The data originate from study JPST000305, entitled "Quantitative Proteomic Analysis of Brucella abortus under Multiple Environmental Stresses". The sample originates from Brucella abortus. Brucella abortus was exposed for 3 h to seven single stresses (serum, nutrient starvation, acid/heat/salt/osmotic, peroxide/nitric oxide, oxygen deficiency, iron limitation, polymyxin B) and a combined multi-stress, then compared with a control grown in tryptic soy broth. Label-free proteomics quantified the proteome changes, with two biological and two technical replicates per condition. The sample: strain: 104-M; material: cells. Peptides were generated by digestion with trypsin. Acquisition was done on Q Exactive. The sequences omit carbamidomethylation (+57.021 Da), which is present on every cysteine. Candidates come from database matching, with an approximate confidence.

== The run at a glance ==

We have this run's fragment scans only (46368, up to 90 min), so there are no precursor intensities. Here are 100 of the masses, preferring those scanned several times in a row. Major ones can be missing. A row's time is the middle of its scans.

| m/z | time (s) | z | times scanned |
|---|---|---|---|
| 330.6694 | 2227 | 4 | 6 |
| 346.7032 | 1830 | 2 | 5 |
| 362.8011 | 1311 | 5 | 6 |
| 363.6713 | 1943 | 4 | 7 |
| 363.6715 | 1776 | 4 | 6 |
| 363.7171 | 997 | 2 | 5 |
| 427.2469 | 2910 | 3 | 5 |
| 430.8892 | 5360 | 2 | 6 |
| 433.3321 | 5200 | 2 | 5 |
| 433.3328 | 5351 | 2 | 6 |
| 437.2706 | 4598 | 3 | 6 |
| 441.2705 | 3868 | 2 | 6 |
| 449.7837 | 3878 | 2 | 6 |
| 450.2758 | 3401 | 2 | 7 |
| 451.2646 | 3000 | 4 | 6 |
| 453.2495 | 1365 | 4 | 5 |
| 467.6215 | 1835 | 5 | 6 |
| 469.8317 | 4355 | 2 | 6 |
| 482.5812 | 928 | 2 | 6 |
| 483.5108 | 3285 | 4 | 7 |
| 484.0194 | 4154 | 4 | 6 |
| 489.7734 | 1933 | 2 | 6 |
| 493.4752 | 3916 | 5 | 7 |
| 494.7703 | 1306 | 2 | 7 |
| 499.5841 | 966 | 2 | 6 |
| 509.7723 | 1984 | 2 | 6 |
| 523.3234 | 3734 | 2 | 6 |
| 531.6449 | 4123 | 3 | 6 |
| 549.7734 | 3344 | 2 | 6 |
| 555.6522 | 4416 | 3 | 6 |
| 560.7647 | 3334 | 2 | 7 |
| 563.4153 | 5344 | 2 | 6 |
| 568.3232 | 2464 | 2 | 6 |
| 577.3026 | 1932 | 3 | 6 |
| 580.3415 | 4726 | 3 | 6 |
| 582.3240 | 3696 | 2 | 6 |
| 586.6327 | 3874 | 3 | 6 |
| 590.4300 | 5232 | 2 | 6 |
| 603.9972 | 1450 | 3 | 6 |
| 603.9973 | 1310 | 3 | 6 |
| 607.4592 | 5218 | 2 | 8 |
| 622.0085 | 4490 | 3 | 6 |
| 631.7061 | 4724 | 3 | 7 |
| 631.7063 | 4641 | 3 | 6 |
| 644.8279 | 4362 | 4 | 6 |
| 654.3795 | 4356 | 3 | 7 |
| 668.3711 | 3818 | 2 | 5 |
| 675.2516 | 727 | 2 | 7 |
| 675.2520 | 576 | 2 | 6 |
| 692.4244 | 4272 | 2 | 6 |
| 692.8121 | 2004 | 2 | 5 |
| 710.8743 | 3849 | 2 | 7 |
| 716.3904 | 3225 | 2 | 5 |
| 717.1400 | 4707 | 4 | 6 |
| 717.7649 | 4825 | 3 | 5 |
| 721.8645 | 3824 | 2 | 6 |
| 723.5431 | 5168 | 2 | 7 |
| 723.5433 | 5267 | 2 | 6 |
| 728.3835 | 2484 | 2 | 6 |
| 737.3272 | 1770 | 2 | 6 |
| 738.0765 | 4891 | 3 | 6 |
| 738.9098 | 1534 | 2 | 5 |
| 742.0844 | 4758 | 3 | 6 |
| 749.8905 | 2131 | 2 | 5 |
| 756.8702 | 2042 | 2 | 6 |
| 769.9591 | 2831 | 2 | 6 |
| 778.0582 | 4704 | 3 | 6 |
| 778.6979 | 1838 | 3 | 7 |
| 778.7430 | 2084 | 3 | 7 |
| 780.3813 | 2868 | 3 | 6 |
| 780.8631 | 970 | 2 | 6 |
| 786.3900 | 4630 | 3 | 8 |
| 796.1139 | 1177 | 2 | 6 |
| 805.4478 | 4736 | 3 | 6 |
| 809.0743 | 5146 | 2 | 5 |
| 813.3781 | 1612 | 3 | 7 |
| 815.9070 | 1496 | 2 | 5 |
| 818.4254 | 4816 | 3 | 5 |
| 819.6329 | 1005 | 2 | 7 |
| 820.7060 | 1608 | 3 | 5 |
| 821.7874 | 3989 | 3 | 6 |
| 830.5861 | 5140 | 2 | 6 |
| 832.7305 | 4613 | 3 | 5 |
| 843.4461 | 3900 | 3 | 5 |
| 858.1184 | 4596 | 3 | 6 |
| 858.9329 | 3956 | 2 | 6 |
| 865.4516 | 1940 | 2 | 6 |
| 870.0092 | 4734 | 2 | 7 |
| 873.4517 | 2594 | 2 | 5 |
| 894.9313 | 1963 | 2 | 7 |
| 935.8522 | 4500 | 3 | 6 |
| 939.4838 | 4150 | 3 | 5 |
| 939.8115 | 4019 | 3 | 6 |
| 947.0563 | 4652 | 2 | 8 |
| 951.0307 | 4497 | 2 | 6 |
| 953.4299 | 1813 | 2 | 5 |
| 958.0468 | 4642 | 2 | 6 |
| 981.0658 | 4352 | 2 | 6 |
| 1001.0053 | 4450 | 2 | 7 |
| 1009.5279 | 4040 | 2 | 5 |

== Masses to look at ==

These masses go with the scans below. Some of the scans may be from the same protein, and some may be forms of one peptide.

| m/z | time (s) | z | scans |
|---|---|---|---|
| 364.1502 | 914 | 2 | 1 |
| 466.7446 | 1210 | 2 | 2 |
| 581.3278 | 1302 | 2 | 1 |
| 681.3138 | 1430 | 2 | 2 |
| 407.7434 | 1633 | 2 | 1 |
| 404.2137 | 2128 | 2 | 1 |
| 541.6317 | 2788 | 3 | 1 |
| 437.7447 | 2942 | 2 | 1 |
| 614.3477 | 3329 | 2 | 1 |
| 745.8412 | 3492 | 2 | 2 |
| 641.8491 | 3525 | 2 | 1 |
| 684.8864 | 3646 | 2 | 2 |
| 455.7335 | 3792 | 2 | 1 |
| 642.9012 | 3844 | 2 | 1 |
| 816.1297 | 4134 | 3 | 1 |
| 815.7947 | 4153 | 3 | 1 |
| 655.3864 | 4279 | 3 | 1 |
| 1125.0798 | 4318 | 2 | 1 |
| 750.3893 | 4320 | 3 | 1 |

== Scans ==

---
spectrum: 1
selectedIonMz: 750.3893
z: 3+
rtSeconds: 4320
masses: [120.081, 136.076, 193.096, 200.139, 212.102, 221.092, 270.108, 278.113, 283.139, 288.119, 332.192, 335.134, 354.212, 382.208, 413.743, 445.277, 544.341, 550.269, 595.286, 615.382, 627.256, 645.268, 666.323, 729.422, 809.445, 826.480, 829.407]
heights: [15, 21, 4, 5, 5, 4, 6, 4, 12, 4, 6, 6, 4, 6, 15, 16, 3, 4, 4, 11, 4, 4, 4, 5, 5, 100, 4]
Annotated peaks:
ion	m/z
y3	332.192
y4	445.277
y5	544.341
y6	615.382
y7	729.422
y8	826.480
y8(2+)	413.743
b3	288.119
b6	645.268
b8	829.407
y2-H2O	200.139
y8-NH3	809.445
b3-H2O	270.108
b6-H2O	627.256
int(GY-CO)	193.096
int(PN)	212.102
int(GY)	221.092
int(YN)	278.113
int(PNA)	283.139
int(GYN)	335.134
int(PNAV)	382.208
imm(F)	120.081
imm(Y)	136.076
Top hit: ASEIDEIAFGYNIPNAVLNAK 90%
From: UbiH, 2-octaprenyl-6-methoxyphenol hydroxylase (ubiH, Q577X2)

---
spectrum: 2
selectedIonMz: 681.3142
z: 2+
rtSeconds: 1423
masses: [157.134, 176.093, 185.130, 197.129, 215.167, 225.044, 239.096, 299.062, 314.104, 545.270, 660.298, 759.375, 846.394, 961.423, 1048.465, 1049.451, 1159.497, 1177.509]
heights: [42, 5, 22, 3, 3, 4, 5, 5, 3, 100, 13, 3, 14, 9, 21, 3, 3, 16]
Annotated peaks:
ion	m/z
y5	545.270
y6	660.298
y7	759.375
y8	846.394
y9	961.423
y10	1048.465
y11	1177.509
b2	185.130
y11-H2O	1159.497
a2	157.134
Top hit: AIESDSVDPGSER 99%
From: UbiH, 2-octaprenyl-6-methoxyphenol hydroxylase (ubiH, Q577X2)

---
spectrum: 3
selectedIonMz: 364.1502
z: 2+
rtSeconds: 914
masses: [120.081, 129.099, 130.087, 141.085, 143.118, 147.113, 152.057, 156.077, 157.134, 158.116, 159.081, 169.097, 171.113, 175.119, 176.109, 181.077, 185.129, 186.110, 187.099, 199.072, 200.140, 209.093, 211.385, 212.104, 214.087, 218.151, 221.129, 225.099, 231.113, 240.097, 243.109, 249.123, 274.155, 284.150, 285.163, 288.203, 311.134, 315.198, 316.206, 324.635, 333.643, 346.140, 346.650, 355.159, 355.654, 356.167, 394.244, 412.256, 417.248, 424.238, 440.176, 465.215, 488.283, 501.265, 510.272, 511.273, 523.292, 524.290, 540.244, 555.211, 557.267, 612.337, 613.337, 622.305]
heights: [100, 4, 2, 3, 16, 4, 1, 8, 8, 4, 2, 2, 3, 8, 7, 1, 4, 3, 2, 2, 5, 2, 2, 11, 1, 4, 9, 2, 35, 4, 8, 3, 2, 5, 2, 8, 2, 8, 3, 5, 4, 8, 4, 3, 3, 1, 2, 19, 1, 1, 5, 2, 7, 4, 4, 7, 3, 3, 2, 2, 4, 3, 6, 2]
Annotated peaks: -
Top hit: no peptide assigned

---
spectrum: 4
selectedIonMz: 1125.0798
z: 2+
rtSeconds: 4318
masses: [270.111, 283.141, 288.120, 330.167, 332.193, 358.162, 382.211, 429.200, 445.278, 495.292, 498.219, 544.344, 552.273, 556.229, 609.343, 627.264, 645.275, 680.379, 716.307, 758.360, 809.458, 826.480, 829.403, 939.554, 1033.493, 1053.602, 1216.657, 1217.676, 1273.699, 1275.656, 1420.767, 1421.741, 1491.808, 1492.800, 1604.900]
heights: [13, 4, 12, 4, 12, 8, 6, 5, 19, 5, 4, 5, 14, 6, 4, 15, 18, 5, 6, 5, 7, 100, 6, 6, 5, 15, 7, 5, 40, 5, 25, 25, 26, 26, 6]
Same neutral mass as scan 1, in a different charge state and at about the same time. Shared peaks include scan 1's b3, b6, b8, y3, y4, y5 and y8.
Annotated peaks:
ion	m/z
y3	332.193
y4	445.278
y5	544.344
y8	826.480
y9	939.554
y10	1053.602
y11	1216.657
y12	1273.699
y13	1420.767
y14	1491.808
y15	1604.900
b3	288.120
b6	645.275
b7	758.360
b8	829.403
b10	1033.493
y8-NH3	809.458
b3-H2O	270.111
b5-H2O	498.219
b6-H2O	627.264
int(PNA)	283.141
int(SEI)	330.167
int(EID)	358.162
int(PNAV)	382.211
int(DEIA)	429.200
int(PNAVL)	495.292
y14 13C	1492.800
Top hit: ASEIDEIAFGYNIPNAVLNAK 99%
From: UbiH, 2-octaprenyl-6-methoxyphenol hydroxylase (ubiH, Q577X2)

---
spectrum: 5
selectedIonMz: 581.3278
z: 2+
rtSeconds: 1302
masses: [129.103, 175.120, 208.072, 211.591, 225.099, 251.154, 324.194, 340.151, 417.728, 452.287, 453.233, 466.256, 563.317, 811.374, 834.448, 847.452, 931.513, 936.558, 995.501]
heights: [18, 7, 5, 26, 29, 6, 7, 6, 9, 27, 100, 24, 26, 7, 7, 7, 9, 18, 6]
Annotated peaks: -
Top hit: unassigned

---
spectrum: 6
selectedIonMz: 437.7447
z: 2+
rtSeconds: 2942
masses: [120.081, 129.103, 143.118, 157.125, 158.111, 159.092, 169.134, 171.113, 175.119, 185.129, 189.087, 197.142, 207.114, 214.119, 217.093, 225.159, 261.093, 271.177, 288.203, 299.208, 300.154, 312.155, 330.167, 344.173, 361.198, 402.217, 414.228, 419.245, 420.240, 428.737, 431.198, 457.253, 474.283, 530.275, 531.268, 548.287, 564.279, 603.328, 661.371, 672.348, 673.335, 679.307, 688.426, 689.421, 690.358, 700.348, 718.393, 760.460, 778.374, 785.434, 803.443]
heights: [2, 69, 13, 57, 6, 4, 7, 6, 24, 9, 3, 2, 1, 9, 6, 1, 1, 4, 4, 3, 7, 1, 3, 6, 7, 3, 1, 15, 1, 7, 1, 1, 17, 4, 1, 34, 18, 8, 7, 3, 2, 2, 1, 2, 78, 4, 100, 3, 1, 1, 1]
Annotated peaks:
ion	m/z
y1	175.119
y2	288.203
y3	419.245
y4	548.287
y5	661.371
y6	718.393
b3	214.119
y2-NH3	271.177
y3-NH3	402.217
y4-H2O	530.275
a2	129.103
p-H2O(2+)	428.737
int(GL-CO)	143.118
int(GL)	171.113
int(EM)	261.093
int(GLE)	300.154
int(GLEM)	431.198
Top hit: GVGLEMLR 98%
From: UbiH, 2-octaprenyl-6-methoxyphenol hydroxylase (ubiH, Q577X2)
Likely also present: ALSELWR (2+), giving b2 185.129, y2 361.198, y3 474.283, y4 603.328, y5 690.358, y6 803.443

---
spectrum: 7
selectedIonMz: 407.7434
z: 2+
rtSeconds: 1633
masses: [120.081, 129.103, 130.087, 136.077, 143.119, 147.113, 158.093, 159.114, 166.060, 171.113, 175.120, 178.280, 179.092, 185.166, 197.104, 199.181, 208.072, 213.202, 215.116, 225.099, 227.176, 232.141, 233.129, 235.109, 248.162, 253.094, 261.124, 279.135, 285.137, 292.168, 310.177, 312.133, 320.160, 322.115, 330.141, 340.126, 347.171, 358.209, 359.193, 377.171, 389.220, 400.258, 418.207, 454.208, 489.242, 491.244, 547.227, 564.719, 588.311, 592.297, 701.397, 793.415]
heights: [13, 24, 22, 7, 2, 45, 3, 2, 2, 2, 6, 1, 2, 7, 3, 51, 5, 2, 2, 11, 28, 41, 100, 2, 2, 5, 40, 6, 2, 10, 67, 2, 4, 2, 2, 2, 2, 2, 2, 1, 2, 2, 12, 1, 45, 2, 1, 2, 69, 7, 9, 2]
Annotated peaks:
ion	m/z
y1	175.120
y2	232.141
y3	347.171
y4	418.207
y5	489.242
y6	588.311
y7	701.397
b2	227.176
y1-NH3	158.093
y2-NH3	215.116
y3-NH3	330.141
a2	199.181
Top hit: LLVAADGR 99%
From: UbiH, 2-octaprenyl-6-methoxyphenol hydroxylase (ubiH, Q577X2)

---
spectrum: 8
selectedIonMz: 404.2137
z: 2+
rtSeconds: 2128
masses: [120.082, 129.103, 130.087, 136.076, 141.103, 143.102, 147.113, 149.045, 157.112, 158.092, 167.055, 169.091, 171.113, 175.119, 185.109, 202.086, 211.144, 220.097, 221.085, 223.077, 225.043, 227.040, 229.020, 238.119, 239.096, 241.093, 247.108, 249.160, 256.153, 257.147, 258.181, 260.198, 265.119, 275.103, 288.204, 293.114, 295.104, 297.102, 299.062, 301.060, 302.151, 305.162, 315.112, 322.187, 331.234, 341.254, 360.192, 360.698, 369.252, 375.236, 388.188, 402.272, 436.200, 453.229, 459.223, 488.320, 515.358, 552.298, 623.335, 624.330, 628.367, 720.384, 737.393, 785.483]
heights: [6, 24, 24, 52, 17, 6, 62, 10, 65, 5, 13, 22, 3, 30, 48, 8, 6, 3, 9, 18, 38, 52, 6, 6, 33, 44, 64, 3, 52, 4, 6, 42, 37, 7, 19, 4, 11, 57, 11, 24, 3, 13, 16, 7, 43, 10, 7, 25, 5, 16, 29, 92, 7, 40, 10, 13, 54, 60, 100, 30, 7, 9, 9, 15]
Annotated peaks:
ion	m/z
y1	175.119
y2	322.187
y3	453.229
y4	552.298
y5	623.335
y6	720.384
y6(2+)	360.698
y1-NH3	158.092
y2-NH3	305.162
y3-NH3	436.200
b3-H2O	238.119
imm(F)	120.082
Top hit: SPAVMFR 99%
From: UbiH, 2-octaprenyl-6-methoxyphenol hydroxylase (ubiH, Q577X2)

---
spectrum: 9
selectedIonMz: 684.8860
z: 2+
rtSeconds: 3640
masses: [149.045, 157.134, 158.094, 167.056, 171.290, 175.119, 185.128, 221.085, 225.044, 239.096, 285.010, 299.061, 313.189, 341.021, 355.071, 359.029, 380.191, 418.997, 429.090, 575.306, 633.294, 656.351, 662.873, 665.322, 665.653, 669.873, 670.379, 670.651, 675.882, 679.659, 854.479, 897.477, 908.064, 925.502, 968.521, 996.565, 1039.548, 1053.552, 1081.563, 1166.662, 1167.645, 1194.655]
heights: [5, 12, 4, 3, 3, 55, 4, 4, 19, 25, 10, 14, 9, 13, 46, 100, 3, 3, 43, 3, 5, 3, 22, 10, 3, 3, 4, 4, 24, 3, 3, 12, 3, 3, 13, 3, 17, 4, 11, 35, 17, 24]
Annotated peaks: -
Top hit: unidentified

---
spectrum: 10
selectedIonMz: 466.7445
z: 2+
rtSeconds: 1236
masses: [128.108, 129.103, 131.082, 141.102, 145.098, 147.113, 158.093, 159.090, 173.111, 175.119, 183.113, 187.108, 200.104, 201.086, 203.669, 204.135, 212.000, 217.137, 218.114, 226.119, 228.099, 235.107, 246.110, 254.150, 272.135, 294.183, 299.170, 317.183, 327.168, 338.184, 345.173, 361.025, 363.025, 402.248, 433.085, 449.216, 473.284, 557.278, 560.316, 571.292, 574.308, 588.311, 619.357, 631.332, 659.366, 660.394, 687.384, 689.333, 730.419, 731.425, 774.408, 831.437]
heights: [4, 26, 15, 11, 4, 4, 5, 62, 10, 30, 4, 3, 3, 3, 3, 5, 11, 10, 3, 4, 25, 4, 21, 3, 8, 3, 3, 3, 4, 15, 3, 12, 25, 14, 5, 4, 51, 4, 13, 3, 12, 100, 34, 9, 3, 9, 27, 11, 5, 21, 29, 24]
Annotated peaks:
ion	m/z
y1	175.119
y3	402.248
y4	473.284
y5	588.311
y6	687.384
y7	774.408
y8	831.437
b3	246.110
b4	345.173
y1-NH3	158.093
y2-NH3	272.135
y5-NH3	571.292
b3-H2O	228.099
b4-H2O	327.168
a2	131.082
a3	218.114
a4	317.183
int(SV)	187.108
int(ALN)	299.170
Top hit: TGSVDALNR 99%
From: UbiH, 2-octaprenyl-6-methoxyphenol hydroxylase (ubiH, Q577X2)

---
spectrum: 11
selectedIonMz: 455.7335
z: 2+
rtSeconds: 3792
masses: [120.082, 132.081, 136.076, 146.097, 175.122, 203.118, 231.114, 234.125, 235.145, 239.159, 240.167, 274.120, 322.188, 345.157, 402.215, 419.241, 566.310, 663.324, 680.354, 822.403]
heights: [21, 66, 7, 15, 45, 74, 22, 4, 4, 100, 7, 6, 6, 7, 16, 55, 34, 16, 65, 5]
Annotated peaks: -
Top hit: unassigned

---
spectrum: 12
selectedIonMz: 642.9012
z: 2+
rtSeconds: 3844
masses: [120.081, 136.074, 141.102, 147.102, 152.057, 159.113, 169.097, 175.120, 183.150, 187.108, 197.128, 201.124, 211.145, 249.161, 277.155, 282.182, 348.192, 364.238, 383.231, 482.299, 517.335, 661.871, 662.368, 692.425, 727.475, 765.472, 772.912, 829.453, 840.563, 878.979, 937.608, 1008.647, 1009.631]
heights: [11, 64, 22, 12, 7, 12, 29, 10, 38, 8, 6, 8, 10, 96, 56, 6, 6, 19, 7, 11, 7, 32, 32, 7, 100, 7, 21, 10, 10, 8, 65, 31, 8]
Annotated peaks:
ion	m/z
y5	517.335
y7	727.475
y7(2+)	364.238
y8	840.563
y9	937.608
y10	1008.647
b2	277.155
b3	348.192
a2	249.161
int(AP-CO)	141.102
int(AP)	169.097
int(PL-CO)	183.150
int(PL)	211.145
int(APL)	282.182
int(PLTA)	383.231
int(PLTAV)	482.299
imm(Y)	136.074
Top hit: LYAPLPLTAVVK 85%
From: Dihydroorotate dehydrogenase (BruAb1_0338, Q57F46)

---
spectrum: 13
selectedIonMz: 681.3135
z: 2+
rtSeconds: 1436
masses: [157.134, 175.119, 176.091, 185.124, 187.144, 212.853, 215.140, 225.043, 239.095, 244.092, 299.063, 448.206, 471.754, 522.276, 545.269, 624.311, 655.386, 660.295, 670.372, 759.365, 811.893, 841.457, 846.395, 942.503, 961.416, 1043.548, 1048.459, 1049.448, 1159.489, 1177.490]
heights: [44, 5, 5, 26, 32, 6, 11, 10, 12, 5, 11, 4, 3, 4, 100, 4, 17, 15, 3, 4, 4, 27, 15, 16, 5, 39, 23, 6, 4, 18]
Same precursor as scan 2 and at about the same time. Shared peaks include scan 2's y5, y6, y7, y8, y9, y10 and y11.
Annotated peaks:
ion	m/z
y1	175.119
y5	545.269
y6	660.295
y7	759.365
y8	846.395
y9	961.416
y10	1048.459
y11	1177.490
y11-H2O	1159.489
a2	157.134
Top hit: AIESDSVDPGSER 99%
From: UbiH, 2-octaprenyl-6-methoxyphenol hydroxylase (ubiH, Q577X2)

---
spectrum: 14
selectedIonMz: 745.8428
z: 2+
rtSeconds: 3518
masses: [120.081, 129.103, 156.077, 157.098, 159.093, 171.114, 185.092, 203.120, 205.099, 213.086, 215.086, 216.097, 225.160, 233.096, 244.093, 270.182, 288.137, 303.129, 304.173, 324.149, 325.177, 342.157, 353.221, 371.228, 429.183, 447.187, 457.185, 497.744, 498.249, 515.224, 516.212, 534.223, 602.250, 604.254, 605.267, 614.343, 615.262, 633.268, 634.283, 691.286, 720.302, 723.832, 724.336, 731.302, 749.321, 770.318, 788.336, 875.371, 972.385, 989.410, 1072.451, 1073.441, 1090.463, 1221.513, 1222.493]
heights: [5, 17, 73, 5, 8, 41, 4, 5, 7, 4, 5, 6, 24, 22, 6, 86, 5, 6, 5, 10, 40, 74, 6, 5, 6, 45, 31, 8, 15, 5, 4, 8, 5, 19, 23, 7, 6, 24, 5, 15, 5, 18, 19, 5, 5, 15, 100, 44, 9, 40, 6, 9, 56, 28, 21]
Annotated peaks: -
Top hit: unassigned

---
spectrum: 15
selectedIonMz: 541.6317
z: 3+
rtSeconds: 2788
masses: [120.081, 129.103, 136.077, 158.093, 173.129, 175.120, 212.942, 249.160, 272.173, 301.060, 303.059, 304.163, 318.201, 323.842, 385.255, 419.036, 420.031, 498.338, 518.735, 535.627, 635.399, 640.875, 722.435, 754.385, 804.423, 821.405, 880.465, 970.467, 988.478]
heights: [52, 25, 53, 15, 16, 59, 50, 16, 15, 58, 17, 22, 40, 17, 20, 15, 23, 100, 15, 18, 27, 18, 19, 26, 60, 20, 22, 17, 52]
Annotated peaks:
ion	m/z
y1	175.120
y2	272.173
y3	385.255
y4	498.338
y5	635.399
y5(2+)	318.201
y6	722.435
b8	754.385
b10	988.478
y1-NH3	158.093
b10-H2O	970.467
p-H2O(3+)	535.627
imm(F)	120.081
Top hit: EGLRPGSGFSHLLPR 99%
From: UbiH, 2-octaprenyl-6-methoxyphenol hydroxylase (ubiH, Q577X2)

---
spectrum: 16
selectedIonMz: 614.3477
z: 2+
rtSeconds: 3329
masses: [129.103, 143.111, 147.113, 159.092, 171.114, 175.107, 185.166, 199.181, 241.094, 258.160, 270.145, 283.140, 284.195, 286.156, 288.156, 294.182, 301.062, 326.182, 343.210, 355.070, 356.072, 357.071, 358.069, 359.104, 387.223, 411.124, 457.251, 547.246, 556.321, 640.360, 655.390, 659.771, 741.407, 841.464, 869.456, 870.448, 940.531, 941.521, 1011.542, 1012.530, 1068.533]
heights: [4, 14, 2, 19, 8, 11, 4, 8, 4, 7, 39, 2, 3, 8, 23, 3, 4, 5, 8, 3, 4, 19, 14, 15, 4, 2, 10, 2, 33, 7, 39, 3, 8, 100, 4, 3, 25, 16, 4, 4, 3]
Annotated peaks:
ion	m/z
y3	343.210
y4	457.251
y5	556.321
y6	655.390
y7	841.464
y8	940.531
b3	288.156
b4	387.223
y3-NH3	326.182
b3-H2O	270.145
int(VW-CO)	258.160
int(NPA)	283.140
int(VW)	286.156
imm(W)	159.092
Top hit: SSLVWVVNPAR 99%
From: UbiH, 2-octaprenyl-6-methoxyphenol hydroxylase (ubiH, Q577X2)

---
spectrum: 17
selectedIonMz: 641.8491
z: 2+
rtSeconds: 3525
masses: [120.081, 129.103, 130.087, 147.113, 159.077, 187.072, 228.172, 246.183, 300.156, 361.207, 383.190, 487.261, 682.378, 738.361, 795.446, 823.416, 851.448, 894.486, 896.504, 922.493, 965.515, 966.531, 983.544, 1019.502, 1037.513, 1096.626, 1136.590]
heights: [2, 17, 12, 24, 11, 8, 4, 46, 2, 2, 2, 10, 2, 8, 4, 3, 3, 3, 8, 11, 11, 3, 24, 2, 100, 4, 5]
Annotated peaks: -
Top hit: unidentified

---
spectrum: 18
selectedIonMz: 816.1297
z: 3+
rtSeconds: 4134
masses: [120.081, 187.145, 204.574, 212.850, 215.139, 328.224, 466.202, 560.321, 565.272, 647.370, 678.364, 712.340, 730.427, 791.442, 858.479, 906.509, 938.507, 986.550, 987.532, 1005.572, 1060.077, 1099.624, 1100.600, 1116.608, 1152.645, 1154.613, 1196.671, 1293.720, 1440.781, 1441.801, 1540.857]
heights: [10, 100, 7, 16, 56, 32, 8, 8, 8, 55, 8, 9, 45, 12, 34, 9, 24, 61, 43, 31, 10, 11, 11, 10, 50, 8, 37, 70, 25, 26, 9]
Annotated peaks:
ion	m/z
y5	560.321
y7	730.427
y8	858.479
y10	986.550
y11	1099.624
y12	1196.671
y13	1293.720
y13(2+)	647.370
y14	1440.781
b2	215.139
b3	328.224
b9	906.509
b10	1005.572
b11	1152.645
b14-H2O	1441.801
a2	187.145
imm(F)	120.081
Top hit: TILIGEAAHVFPPIGAQGLNLGTR picked at isotope +1 90%
From: UbiH, 2-octaprenyl-6-methoxyphenol hydroxylase (ubiH, Q577X2)

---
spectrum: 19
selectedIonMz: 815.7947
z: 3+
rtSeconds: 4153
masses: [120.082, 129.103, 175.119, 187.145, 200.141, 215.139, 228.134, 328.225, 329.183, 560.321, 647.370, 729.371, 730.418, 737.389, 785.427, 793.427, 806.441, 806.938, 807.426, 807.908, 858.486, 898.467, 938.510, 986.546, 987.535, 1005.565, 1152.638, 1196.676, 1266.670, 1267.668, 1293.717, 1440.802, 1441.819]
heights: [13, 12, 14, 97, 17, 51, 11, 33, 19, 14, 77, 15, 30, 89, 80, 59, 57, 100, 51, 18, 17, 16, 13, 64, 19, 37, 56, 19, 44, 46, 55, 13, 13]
Annotated peaks:
ion	m/z
y1	175.119
y5	560.321
y7	730.418
y8	858.486
y10	986.546
y12	1196.676
y13	1293.717
y13(2+)	647.370
y14	1440.802
b2	215.139
b3	328.225
b10	1005.565
b11	1152.638
b14-H2O	1441.819
a2	187.145
int(LN-CO)	200.141
int(LN)	228.134
imm(F)	120.082
Top hit: TILIGEAAHVFPPIGAQGLNLGTR 90%
From: UbiH, 2-octaprenyl-6-methoxyphenol hydroxylase (ubiH, Q577X2)

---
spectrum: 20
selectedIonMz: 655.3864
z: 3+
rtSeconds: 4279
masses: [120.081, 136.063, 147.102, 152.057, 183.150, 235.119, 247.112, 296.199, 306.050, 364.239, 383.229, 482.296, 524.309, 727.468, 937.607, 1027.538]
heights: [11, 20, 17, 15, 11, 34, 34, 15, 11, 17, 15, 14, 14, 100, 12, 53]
Against scan 12, this peptide measures about 679.35 Da heavier. The peaks in common include that scan's y7, y7(2+) and y9. Shifted by that mass: that scan's b3 to 1027.538 (b10 here).
Annotated peaks:
ion	m/z
y7	727.468
y7(2+)	364.239
y9	937.607
b10	1027.538
int(PH)	235.119
int(PLTA)	383.229
int(PLTAV)	482.296
imm(F)	120.081
Top hit: GGALFPHLYAPLPLTAVVK 60%
From: Dihydroorotate dehydrogenase (BruAb1_0338, Q57F46), if the peptide is right

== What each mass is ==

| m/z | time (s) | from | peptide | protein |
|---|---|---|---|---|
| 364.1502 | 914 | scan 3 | unknown | - |
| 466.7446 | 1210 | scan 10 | TGSVDALNR | ubiH |
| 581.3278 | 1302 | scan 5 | unknown | - |
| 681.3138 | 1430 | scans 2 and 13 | AIESDSVDPGSER | ubiH |
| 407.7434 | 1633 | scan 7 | LLVAADGR | ubiH |
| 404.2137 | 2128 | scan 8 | SPAVMFR | ubiH |
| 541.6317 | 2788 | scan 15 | EGLRPGSGFSHLLPR | ubiH |
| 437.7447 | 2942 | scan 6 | GVGLEMLR | ubiH |
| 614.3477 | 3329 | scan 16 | SSLVWVVNPAR | ubiH |
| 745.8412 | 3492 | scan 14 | unknown | - |
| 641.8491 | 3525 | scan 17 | unknown | - |
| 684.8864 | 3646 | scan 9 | unknown | - |
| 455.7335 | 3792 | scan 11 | unknown | - |
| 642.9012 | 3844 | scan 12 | LYAPLPLTAVVK | Dihydroorotate dehydrogenase (Q57F46) |
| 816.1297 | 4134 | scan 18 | TILIGEAAHVFPPIGAQGLNLGTR picked at isotope +1 | ubiH |
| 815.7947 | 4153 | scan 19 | TILIGEAAHVFPPIGAQGLNLGTR | ubiH |
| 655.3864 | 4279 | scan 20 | GGALFPHLYAPLPLTAVVK (uncertain) | Dihydroorotate dehydrogenase (Q57F46), if the peptide is right |
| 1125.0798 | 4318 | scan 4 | ASEIDEIAFGYNIPNAVLNAK | ubiH |
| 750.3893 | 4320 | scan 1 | ASEIDEIAFGYNIPNAVLNAK | ubiH |

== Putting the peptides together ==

- Scans 1, 2, 4, 6, 7, 8, 10, 13, 15, 16, 18 and 19: 9 peptides of UbiH, 2-octaprenyl-6-methoxyphenol hydroxylase (ubiH, Q577X2). These scans cover residues 130-157, 199-206, 262-272, 323-346, 354-366, 383-391, 405-412 and 424-438 of its 452 residues.